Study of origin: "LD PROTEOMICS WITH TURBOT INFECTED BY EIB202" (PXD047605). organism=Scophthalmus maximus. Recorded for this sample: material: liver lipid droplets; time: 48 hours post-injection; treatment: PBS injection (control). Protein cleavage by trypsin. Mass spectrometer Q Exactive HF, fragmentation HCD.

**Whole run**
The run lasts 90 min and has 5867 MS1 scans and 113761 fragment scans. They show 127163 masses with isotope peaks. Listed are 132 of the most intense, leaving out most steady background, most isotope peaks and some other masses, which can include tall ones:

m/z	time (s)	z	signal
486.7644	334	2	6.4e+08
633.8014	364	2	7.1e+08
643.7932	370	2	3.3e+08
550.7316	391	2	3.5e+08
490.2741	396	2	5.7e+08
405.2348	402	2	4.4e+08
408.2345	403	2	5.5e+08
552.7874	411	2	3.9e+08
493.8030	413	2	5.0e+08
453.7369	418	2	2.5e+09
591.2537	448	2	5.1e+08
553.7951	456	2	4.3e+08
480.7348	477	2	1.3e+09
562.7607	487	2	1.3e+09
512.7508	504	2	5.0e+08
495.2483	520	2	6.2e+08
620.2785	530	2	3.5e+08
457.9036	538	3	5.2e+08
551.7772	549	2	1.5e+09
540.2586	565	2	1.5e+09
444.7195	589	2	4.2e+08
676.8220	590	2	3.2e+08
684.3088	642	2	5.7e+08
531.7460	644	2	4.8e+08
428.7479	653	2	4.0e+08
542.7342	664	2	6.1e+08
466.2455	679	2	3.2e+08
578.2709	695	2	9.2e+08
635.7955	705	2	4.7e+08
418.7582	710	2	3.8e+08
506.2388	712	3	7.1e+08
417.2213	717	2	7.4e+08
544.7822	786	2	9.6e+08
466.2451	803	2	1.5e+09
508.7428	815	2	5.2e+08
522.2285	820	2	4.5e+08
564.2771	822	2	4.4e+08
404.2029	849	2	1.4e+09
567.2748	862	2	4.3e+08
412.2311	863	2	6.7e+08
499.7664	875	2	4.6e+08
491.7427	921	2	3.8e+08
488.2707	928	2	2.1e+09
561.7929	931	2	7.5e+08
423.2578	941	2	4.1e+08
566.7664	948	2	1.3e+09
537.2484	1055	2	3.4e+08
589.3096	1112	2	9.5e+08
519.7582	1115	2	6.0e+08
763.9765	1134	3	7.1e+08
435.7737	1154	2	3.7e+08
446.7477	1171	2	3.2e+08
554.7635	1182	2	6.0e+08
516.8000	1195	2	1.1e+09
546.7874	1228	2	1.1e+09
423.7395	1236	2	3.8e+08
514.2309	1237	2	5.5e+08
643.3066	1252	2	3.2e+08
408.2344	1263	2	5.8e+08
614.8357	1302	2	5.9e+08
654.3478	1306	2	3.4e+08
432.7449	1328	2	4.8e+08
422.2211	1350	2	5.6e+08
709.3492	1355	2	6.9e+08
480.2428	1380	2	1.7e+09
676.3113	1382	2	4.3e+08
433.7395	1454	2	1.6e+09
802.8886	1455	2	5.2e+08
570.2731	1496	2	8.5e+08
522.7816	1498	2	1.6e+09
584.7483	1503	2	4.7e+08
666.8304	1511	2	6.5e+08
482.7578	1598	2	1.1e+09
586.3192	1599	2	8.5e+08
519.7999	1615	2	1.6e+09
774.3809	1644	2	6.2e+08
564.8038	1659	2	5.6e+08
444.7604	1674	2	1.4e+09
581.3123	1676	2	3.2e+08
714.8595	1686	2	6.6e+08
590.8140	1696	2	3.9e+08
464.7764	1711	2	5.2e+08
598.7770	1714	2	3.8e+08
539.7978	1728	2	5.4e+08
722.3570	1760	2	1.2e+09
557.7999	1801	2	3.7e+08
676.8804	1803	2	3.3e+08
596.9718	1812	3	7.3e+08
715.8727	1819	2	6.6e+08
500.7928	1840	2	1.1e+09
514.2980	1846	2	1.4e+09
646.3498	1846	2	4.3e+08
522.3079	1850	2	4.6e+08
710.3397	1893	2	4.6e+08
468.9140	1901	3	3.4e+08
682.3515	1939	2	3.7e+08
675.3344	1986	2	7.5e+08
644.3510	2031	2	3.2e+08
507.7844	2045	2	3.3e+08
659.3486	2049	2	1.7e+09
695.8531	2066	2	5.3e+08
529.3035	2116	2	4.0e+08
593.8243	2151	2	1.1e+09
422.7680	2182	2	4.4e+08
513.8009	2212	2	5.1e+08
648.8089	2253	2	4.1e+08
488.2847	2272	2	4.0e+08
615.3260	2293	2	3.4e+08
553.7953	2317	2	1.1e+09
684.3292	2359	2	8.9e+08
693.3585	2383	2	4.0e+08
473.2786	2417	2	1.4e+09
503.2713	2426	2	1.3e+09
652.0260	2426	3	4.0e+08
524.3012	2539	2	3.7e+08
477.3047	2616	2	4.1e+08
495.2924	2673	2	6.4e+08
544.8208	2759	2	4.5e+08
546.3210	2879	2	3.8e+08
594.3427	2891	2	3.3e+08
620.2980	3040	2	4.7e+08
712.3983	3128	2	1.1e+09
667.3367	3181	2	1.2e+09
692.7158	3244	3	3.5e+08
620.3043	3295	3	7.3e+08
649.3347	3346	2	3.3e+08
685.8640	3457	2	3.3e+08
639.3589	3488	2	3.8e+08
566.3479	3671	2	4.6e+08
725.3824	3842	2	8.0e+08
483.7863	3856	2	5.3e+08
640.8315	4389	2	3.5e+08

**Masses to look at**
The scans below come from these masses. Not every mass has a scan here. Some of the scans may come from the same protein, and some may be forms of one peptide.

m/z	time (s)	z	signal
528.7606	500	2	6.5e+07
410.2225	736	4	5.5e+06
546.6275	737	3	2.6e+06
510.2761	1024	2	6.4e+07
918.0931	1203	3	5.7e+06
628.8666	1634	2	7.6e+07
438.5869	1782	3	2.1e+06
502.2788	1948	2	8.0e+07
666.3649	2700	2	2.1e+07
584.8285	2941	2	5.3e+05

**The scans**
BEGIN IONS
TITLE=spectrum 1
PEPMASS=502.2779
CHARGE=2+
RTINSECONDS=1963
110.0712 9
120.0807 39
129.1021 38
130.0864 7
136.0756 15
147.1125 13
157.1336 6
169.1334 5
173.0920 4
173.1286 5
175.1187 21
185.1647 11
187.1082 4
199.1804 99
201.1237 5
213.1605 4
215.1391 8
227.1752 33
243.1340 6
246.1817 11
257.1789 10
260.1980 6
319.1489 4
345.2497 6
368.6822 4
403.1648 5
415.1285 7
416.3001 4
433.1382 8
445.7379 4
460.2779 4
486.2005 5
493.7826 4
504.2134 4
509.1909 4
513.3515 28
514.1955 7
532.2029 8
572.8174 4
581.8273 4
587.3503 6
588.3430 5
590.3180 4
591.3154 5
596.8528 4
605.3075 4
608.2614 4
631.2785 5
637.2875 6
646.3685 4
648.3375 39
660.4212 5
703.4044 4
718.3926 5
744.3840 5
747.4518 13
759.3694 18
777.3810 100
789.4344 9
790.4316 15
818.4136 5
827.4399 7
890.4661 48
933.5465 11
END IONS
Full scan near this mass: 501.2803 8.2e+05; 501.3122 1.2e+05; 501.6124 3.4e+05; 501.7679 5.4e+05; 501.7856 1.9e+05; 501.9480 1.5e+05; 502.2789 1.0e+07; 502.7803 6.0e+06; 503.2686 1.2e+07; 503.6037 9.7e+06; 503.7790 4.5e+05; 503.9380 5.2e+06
Fragment assignments: 147.11 (y1 +K), 246.18 (y2 +V), 345.25 (y3 +V), 460.28 (y4 +D), 591.32 (y5 +M), 648.34 (y6 +G), 777.38 (y7 +E), 890.47 (y8 +L), 445.74 (y8^2), 227.18 (b2 +IL), 129.10 (y1-H2O), 130.09 (y1-NH3), 759.37 (y7-H2O), 199.18 (a2), 215.14 (internal LE-CO), 243.13 (internal LE), 403.16 (internal GMDV), 433.14 (internal EGMD)
Proposed peptide: ILEGMDVVK
ID confidence: firm
Other possibilities: none found
Protein: peptidylprolyl isomerase (SMAX5B_005108, A0A2U9BVW0)
Probably co-isolated: IIKPC(cam)NHVLSVSFPIKR (4+), giving 175.12 (y1), 416.30 (y3), 513.35 (y4), 660.42 (y5), 747.45 (y6), 933.55 (y8)

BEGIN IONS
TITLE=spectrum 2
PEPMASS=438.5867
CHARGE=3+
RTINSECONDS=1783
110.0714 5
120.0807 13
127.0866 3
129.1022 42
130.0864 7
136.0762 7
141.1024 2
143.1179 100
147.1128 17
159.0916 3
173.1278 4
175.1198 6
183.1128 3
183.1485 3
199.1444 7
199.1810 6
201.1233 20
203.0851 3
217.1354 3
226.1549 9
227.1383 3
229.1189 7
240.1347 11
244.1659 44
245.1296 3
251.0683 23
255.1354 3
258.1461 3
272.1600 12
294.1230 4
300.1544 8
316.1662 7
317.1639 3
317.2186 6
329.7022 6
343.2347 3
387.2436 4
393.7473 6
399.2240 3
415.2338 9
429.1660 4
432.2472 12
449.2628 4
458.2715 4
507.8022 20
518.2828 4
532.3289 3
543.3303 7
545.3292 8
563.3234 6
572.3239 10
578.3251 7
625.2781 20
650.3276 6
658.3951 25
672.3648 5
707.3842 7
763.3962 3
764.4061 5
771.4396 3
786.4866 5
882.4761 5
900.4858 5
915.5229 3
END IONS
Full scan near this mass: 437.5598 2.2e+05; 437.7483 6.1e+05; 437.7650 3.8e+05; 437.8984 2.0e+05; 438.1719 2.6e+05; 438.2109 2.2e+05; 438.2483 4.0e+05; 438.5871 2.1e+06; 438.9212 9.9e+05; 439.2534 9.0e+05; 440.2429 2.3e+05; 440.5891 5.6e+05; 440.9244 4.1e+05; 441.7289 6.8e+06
Fragment assignments: 147.11 (y1 +K), 244.17 (y2 +P), 343.23 (y3 +V), 658.40 (y6 +PFA), 329.70 (y6^2), 786.49 (y7 +K), 393.75 (y7^2), 915.52 (y8 +E), 458.27 (y8^2), 507.80 (y9^2 +V), 572.32 (y10^2 +E), 300.15 (b2 +(cam)-IE), 399.22 (b3 +V), 900.49 (b7), 129.10 (y1-H2O), 130.09 (y1-NH3), 226.15 (y2-H2O), 227.14 (y2-NH3), 449.26 (y8-H2O^2), 563.32 (y10-H2O^2), 882.48 (b7-H2O), 143.12 (a1), 272.16 (a2), 201.12 (internal EV-CO), 217.14 (internal PF-CO), 229.12 (internal EV), 240.13 (internal EK-H2O), 245.13 (internal PF), 258.15 (internal EK), 316.17 (internal PFA), 415.23 (internal PFAV), 120.08 (F immonium)
Proposed peptide: (cam)-IEVEKPFAVPK
ID confidence: good
Other possibilities: none found
Protein: peptidylprolyl isomerase (SMAX5B_005108, A0A2U9BVW0)

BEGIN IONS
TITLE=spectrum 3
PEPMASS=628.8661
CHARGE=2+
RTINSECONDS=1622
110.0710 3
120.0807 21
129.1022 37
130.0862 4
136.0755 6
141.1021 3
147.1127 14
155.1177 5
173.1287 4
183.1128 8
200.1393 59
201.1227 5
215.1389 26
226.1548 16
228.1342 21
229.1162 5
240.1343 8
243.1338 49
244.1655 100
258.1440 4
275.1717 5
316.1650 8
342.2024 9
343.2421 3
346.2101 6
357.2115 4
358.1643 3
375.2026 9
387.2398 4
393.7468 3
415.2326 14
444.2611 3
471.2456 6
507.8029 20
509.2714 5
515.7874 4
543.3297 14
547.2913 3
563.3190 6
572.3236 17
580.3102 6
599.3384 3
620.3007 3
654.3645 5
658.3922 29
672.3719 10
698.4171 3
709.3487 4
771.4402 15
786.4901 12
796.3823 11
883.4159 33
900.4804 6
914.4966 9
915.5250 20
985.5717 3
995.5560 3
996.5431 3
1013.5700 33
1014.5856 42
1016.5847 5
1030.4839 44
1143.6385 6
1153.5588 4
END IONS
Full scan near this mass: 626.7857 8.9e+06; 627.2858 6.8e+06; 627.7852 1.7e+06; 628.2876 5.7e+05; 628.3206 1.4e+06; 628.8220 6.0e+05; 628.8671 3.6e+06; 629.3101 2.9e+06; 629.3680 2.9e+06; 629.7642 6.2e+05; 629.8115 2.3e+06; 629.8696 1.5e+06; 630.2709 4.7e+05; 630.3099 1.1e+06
Against scan 2, this peptide measures about 57.02 Da lighter. Shared peaks include that scan's y1, y2, y6, y7, y7^2, y8, y9^2 and y10^2. Moved by the same mass: scan 2's b2 to 243.13, b3 to 342.20.
Fragment assignments: 147.11 (y1 +K), 244.17 (y2 +P), 658.39 (y6), 786.49 (y7 +K), 393.75 (y7^2), 915.53 (y8 +E), 507.80 (y9^2 +V), 1143.64 (y10 +E), 572.32 (y10^2), 243.13 (b2 +IE), 342.20 (b3 +V), 471.25 (b4 +E), 599.34 (b5 +K), 914.50 (b8 +PFA), 1013.57 (b9 +V), 129.10 (y1-H2O), 130.09 (y1-NH3), 226.15 (y2-H2O), 563.32 (y10-H2O^2), 995.56 (b9-H2O), 996.54 (b9-NH3), 215.14 (a2), 985.57 (a9), 201.12 (internal EV-CO), 229.12 (internal EV), 240.13 (internal EK-H2O), 258.14 (internal EK), 316.17 (internal PFA), 357.21 (internal VEK), 415.23 (internal PFAV), 444.26 (internal KPFA), 120.08 (F immonium)
Proposed peptide: IEVEKPFAVPK
ID confidence: firm
Other possibilities: none found
Protein: peptidylprolyl isomerase (SMAX5B_005108, A0A2U9BVW0)

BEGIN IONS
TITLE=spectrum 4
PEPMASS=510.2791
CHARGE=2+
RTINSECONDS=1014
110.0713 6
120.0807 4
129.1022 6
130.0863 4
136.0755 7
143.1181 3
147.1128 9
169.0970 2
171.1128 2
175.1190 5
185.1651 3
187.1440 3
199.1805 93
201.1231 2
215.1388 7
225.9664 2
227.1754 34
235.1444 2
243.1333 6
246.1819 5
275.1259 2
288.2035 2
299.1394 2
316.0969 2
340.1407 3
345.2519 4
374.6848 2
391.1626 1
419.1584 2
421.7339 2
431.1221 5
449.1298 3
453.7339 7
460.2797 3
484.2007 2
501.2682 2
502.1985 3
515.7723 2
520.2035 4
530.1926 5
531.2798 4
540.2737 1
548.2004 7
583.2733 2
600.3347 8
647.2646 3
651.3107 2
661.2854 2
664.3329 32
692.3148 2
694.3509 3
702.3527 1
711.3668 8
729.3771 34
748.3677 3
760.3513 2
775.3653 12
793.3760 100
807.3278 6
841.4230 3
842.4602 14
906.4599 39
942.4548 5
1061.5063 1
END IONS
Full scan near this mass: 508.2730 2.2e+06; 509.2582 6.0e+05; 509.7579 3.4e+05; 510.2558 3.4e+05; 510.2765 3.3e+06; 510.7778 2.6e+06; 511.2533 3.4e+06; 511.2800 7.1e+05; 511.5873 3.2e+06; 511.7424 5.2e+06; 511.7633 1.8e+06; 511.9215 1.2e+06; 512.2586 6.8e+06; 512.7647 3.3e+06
Compared with scan 1, this peptide measures about 16.00 Da heavier. Shared peaks include that scan's b2, y1, y2, y3 and y4. Shifted by that mass, divided by the ion's charge: that scan's y6 to 664.33, y7 to 793.38, y8 to 906.46, y8^2 to 453.73.
Fragment assignments: 147.11 (y1 +K), 246.18 (y2 +V), 345.25 (y3 +V), 460.28 (y4 +D), 664.33 (y6 +GM(ox)), 793.38 (y7 +E), 906.46 (y8 +L), 453.73 (y8^2), 227.18 (b2 +IL), 129.10 (y1-H2O), 130.09 (y1-NH3), 600.33 (y6-CH4SO), 729.38 (y7-CH4SO), 775.37 (y7-H2O), 842.46 (y8-CH4SO), 421.73 (y8-CH4SO^2), 199.18 (a2), 501.27 (precursor-H2O^2), 215.14 (internal LE-CO), 243.13 (internal LE), 419.16 (internal GM(ox)DV)
Proposed peptide: ILEGM(ox)DVVK
ID confidence: good
Other possibilities: none found
Protein: peptidylprolyl isomerase (SMAX5B_005108, A0A2U9BVW0)

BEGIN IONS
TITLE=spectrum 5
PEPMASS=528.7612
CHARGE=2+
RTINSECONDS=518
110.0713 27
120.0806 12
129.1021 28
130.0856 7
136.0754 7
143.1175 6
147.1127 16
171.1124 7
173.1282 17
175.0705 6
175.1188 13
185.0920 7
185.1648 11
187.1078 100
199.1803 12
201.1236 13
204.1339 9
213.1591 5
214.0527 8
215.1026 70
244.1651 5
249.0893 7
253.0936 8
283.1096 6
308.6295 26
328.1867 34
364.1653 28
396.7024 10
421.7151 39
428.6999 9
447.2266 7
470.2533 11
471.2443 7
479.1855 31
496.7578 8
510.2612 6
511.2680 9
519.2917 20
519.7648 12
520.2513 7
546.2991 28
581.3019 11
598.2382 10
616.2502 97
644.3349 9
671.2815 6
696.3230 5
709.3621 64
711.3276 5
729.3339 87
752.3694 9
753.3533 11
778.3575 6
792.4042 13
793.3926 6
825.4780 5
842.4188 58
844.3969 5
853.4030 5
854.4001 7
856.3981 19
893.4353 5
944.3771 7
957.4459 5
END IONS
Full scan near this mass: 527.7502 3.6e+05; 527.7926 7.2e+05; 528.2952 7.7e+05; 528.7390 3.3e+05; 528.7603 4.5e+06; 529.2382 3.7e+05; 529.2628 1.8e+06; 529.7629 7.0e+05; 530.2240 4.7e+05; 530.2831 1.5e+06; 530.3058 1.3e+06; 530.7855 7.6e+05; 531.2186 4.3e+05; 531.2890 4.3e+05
Fragment assignments: 147.11 (y1 +K), 204.13 (y2 +G), 364.17 (y3 +C(cam)), 616.25 (y5 +HD), 308.63 (y5^2), 729.33 (y6 +I), 842.42 (y7 +I), 421.72 (y7^2), 471.24 (y8^2 +V), 215.10 (b2 +DV), 328.19 (b3 +I), 129.10 (y1-H2O), 130.09 (y1-NH3), 598.24 (y5-H2O), 711.33 (y6-H2O), 187.11 (a2), 520.25 (precursor-NH3^2), 185.16 (internal VI-CO), 213.16 (internal VI), 253.09 (internal HD), 110.07 (H immonium)
Proposed peptide: DVIIHDC(cam)GK
ID confidence: firm
Other possibilities: none found
Protein: peptidylprolyl isomerase (SMAX5B_005108, A0A2U9BVW0)

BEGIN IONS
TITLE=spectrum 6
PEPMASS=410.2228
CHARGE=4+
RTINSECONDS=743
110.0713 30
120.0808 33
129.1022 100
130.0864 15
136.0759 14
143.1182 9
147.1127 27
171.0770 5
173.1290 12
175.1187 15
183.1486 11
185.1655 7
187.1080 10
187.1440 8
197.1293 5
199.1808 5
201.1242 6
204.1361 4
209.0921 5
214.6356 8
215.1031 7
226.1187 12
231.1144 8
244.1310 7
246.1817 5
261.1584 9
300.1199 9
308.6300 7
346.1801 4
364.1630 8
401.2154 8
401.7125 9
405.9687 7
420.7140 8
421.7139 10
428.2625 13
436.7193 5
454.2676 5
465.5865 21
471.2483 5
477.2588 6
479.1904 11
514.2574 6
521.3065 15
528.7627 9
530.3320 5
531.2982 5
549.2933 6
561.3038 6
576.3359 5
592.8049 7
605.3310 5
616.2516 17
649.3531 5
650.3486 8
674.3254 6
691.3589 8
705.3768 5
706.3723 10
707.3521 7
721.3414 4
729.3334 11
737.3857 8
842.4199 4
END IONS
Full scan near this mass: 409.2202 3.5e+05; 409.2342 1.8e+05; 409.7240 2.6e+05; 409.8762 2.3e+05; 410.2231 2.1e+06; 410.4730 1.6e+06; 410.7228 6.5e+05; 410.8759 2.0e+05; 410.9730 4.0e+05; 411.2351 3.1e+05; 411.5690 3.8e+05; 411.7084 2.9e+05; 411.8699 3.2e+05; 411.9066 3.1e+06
Against scan 5, the neutral mass is about 581.35 Da heavier. Recurring here: that scan's y2, y3, y5, y5^2, y6, y7, y7^2 and y8^2.
Fragment assignments: 147.11 (y1 +K), 204.14 (y2 +G), 364.16 (y3 +C(cam)), 479.19 (y4 +D), 616.25 (y5 +H), 308.63 (y5^2), 729.33 (y6 +I), 842.42 (y7 +I), 421.71 (y7^2), 471.25 (y8^2 +V), 528.76 (y9^2 +D), 592.80 (y10^2 +K), 649.35 (y11^2 +L), 465.59 (y12^3 +P), 244.13 (b2 +DK), 454.27 (b4 +PL), 129.10 (y1-H2O), 130.09 (y1-NH3), 187.11 (y2-NH3), 300.12 (y5-NH3^2), 226.12 (b2-H2O), 737.39 (b13-H2O^2), 405.97 (precursor-NH3^4), 110.07 (H immonium)
Proposed peptide: DKPLKDVIIHDC(cam)GK
ID confidence: firm
Other possibilities: none found
Protein: peptidylprolyl isomerase (SMAX5B_005108, A0A2U9BVW0)

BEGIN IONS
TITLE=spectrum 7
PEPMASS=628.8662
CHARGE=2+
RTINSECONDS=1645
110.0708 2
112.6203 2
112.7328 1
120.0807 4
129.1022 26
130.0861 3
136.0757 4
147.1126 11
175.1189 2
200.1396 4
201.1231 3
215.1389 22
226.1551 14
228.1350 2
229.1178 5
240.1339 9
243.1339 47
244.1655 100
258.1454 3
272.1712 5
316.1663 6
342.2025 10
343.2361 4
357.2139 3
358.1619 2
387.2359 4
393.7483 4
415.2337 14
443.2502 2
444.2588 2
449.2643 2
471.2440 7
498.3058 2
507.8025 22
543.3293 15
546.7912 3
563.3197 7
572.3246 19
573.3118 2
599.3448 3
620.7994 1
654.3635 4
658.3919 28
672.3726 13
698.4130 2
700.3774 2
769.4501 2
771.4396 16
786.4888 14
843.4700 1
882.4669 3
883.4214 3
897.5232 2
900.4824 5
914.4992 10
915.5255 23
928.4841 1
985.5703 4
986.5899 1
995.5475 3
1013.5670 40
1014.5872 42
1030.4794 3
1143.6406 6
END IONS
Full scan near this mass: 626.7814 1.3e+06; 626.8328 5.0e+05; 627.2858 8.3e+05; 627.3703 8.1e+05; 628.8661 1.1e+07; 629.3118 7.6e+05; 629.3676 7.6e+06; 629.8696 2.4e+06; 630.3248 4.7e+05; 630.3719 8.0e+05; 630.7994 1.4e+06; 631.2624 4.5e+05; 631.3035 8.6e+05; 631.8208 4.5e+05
The same precursor as scan 3 and at about the same time. Shared peaks include that scan's y2, y6, y7, y7^2, y8, y9^2, y10 and y10^2.
Fragment assignments: 147.11 (y1 +K), 244.17 (y2 +P), 343.24 (y3 +V), 658.39 (y6 +PFA), 786.49 (y7 +K), 393.75 (y7^2), 915.53 (y8 +E), 507.80 (y9^2 +V), 1143.64 (y10 +E), 572.32 (y10^2), 243.13 (b2 +IE), 342.20 (b3 +V), 471.24 (b4 +E), 599.34 (b5 +K), 914.50 (b8 +PFA), 1013.57 (b9 +V), 129.10 (y1-H2O), 130.09 (y1-NH3), 226.16 (y2-H2O), 897.52 (y8-H2O), 449.26 (y8-H2O^2), 563.32 (y10-H2O^2), 995.55 (b9-H2O), 215.14 (a2), 443.25 (a4), 985.57 (a9), 201.12 (internal EV-CO), 229.12 (internal EV), 240.13 (internal EK-H2O), 258.15 (internal EK), 316.17 (internal PFA), 357.21 (internal VEK), 358.16 (internal EVE), 415.23 (internal PFAV), 444.26 (internal KPFA), 120.08 (F immonium)
Proposed peptide: IEVEKPFAVPK
ID confidence: firm
Other possibilities: none found
Protein: peptidylprolyl isomerase (SMAX5B_005108, A0A2U9BVW0)

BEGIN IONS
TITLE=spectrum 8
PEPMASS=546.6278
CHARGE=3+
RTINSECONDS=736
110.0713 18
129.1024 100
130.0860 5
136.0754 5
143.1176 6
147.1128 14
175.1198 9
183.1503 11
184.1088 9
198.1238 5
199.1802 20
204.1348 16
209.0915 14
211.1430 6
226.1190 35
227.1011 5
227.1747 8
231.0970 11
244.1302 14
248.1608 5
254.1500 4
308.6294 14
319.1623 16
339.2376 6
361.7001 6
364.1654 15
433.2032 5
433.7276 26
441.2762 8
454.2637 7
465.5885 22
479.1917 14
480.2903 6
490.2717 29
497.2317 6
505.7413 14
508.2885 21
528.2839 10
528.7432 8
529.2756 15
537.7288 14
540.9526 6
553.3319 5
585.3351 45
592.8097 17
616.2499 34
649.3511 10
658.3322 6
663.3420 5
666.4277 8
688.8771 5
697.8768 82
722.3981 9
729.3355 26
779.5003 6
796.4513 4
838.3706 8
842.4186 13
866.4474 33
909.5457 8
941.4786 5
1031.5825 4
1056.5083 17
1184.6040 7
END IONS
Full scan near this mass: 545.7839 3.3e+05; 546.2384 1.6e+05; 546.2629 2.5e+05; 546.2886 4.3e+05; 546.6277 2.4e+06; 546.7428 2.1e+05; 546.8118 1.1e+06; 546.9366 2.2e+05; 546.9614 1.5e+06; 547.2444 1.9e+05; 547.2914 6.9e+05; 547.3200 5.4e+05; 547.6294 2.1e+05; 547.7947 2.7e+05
The same neutral mass as scan 6, in a different charge state and at about the same time. The peaks in common include scan 6's y4, y5, y5^2, y6, y7, y10^2, y11^2 and y12^3.
Fragment assignments: 147.11 (y1 +K), 204.13 (y2 +G), 364.17 (y3 +C(cam)), 479.19 (y4 +D), 616.25 (y5 +H), 308.63 (y5^2), 729.34 (y6 +I), 842.42 (y7 +I), 941.48 (y8 +V), 1056.51 (y9 +D), 1184.60 (y10 +K), 592.81 (y10^2), 649.35 (y11^2 +L), 697.88 (y12^2 +P), 465.59 (y12^3), 508.29 (y13^3 +K), 244.13 (b2 +DK), 454.26 (b4 +PL), 796.45 (b7 +KDV), 909.55 (b8 +I), 129.10 (y1-H2O), 130.09 (y1-NH3), 231.10 (y4-H2O^2), 688.88 (y12-H2O^2), 226.12 (b2-H2O), 227.10 (b2-NH3), 540.95 (precursor-NH3^3), 183.15 (internal PL-CO), 199.18 (internal II-CO), 211.14 (internal PL), 227.17 (internal II), 339.24 (internal KPL), 553.33 (internal PLKDV), 110.07 (H immonium)
Proposed peptide: DKPLKDVIIHDC(cam)GK
ID confidence: firm
Other possibilities: none found
Protein: peptidylprolyl isomerase (SMAX5B_005108, A0A2U9BVW0)

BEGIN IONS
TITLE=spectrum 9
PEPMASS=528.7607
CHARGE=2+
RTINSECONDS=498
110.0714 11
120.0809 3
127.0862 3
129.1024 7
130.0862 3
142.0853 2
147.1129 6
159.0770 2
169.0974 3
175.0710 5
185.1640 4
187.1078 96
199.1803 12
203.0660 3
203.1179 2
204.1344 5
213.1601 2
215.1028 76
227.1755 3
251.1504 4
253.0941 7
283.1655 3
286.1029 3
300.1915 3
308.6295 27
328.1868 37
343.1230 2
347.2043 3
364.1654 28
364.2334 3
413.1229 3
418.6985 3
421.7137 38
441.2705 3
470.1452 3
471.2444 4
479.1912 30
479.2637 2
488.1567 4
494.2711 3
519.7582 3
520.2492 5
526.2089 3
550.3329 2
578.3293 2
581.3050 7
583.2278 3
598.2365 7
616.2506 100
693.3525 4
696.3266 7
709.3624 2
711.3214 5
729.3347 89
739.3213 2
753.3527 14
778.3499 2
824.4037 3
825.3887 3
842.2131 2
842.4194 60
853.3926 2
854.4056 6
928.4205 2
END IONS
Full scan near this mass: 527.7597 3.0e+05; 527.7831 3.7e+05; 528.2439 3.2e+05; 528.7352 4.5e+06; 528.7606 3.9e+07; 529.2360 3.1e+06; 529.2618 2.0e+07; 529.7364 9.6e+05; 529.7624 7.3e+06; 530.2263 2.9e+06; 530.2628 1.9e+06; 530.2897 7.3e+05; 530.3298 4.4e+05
Same precursor as scan 5 and at about the same time. The peaks in common include that scan's y2, y3, y5, y5^2, y6, y7, y7^2 and y8^2.
Fragment assignments: 147.11 (y1 +K), 204.13 (y2 +G), 364.17 (y3 +C(cam)), 479.19 (y4 +D), 616.25 (y5 +H), 308.63 (y5^2), 729.33 (y6 +I), 842.42 (y7 +I), 421.71 (y7^2), 471.24 (y8^2 +V), 215.10 (b2 +DV), 328.19 (b3 +I), 441.27 (b4 +I), 578.33 (b5 +H), 693.35 (b6 +D), 853.39 (b7 +C(cam)), 129.10 (y1-H2O), 130.09 (y1-NH3), 598.24 (y5-H2O), 711.32 (y6-H2O), 824.40 (y7-H2O), 825.39 (y7-NH3), 187.11 (a2), 300.19 (a3), 550.33 (a5), 519.76 (precursor-H2O^2), 520.25 (precursor-NH3^2), 185.16 (internal VI-CO), 199.18 (internal II-CO), 213.16 (internal VI), 227.18 (internal II), 251.15 (internal IH), 253.09 (internal HD), 364.23 (internal IIH), 413.12 (internal HDC(cam)), 470.15 (internal HDC(cam)G), 479.26 (internal IIHD), 526.21 (internal IHDC(cam)), 110.07 (H immonium)
Proposed peptide: DVIIHDC(cam)GK
ID confidence: firm
Other possibilities: none found
Protein: peptidylprolyl isomerase (SMAX5B_005108, A0A2U9BVW0)

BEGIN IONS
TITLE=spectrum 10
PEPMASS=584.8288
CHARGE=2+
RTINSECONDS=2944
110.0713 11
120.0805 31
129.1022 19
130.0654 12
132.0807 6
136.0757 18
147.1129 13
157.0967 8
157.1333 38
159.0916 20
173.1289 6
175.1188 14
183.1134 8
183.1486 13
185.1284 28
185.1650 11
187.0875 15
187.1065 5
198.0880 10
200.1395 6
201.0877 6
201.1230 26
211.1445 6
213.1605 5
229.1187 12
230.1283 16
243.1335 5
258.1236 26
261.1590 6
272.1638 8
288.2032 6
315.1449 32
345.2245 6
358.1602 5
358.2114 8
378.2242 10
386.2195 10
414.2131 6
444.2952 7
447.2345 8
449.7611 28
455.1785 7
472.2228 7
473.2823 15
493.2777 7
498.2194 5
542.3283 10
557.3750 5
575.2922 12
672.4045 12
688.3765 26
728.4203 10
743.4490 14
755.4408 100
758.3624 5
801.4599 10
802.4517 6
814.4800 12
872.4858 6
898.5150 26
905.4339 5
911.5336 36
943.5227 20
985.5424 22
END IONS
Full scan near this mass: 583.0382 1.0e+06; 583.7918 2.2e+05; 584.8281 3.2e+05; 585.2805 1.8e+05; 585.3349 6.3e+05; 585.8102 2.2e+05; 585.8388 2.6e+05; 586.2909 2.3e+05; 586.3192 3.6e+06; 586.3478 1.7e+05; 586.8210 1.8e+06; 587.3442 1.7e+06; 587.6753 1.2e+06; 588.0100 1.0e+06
Fragment assignments: 175.12 (y1 +R), 288.20 (y2 +I), 755.44 (y6), 378.22 (y6^2), 911.53 (y8 +GV), 258.12 (b2 +AW), 315.14 (b3 +G), 414.21 (b4 +V), 230.13 (a2), 386.22 (a4), 159.09 (W immonium)
Proposed peptide: AWGVPQELIR
ID confidence: fair
Other possibilities: none found
Protein: Deubiquitinating protein VCPIP1 (F2P81_000048, A0A6A4TM88), if the peptide is right

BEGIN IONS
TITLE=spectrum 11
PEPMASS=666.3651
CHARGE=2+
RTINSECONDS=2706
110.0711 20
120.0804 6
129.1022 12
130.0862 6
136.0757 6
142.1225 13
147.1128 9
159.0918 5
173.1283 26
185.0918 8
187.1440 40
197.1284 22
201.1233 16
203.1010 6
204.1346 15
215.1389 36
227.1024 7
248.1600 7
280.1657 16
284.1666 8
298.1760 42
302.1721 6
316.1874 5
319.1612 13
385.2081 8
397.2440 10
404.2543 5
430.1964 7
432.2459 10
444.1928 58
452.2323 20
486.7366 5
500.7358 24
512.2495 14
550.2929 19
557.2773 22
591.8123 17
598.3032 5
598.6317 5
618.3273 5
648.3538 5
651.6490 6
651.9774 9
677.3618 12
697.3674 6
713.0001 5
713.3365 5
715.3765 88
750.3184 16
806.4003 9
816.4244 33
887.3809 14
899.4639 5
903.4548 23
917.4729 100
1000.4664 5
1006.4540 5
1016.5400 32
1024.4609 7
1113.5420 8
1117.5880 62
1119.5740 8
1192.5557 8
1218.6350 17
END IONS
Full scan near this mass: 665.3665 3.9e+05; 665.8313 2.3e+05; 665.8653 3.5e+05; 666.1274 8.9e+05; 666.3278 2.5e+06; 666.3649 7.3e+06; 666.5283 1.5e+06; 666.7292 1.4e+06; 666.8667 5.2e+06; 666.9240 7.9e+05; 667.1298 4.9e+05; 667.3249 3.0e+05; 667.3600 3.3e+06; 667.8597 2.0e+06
Fragment assignments: 147.11 (y1 +K), 204.13 (y2 +G), 319.16 (y3 +D), 432.25 (y4 +L), 618.33 (y5 +W), 715.38 (y6 +P), 816.42 (y7 +T), 917.47 (y8 +T), 1016.54 (y9 +V), 1117.59 (y10 +T), 1218.64 (y11 +T), 215.14 (b2 +IT), 316.19 (b3 +T), 129.10 (y1-H2O), 130.09 (y1-NH3), 697.37 (y6-H2O), 899.46 (y8-H2O), 550.29 (y10-H2O^2), 197.13 (b2-H2O), 298.18 (b3-H2O), 397.24 (b4-H2O), 187.14 (a2), 173.13 (internal TV-CO), 185.09 (internal TT-H2O), 201.12 (internal TV), 203.10 (internal TT), 302.17 (internal TTV), 512.25 (internal PWLD), 159.09 (W immonium)
Proposed peptide: ITTVTTPWLDGK
ID confidence: firm
Other possibilities: none found
Protein: peptidylprolyl isomerase (SMAX5B_005108, A0A2U9BVW0)

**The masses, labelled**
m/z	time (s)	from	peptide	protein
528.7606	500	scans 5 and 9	DVIIHDC(cam)GK	peptidylprolyl isomerase (A0A2U9BVW0)
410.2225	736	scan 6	DKPLKDVIIHDC(cam)GK	peptidylprolyl isomerase (A0A2U9BVW0)
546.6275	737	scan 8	DKPLKDVIIHDC(cam)GK	peptidylprolyl isomerase (A0A2U9BVW0)
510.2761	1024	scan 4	ILEGM(ox)DVVK	peptidylprolyl isomerase (A0A2U9BVW0)
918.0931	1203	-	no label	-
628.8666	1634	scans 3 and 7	IEVEKPFAVPK	peptidylprolyl isomerase (A0A2U9BVW0)
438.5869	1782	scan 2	(cam)-IEVEKPFAVPK	peptidylprolyl isomerase (A0A2U9BVW0)
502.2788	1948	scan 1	ILEGMDVVK	peptidylprolyl isomerase (A0A2U9BVW0)
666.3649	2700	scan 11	ITTVTTPWLDGK	peptidylprolyl isomerase (A0A2U9BVW0)
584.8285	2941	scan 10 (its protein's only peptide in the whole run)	AWGVPQELIR (uncertain)	Deubiquitinating protein VCPIP1 (A0A6A4TM88), if the peptide is right (rests on one peptide)

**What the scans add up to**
- Scans 1, 2, 3, 4, 5, 6, 7, 8, 9 and 11: 5 peptides of peptidylprolyl isomerase (SMAX5B_005108, A0A2U9BVW0). These scans cover residues 455-466, 473-481 and 492-516 of its 517 residues.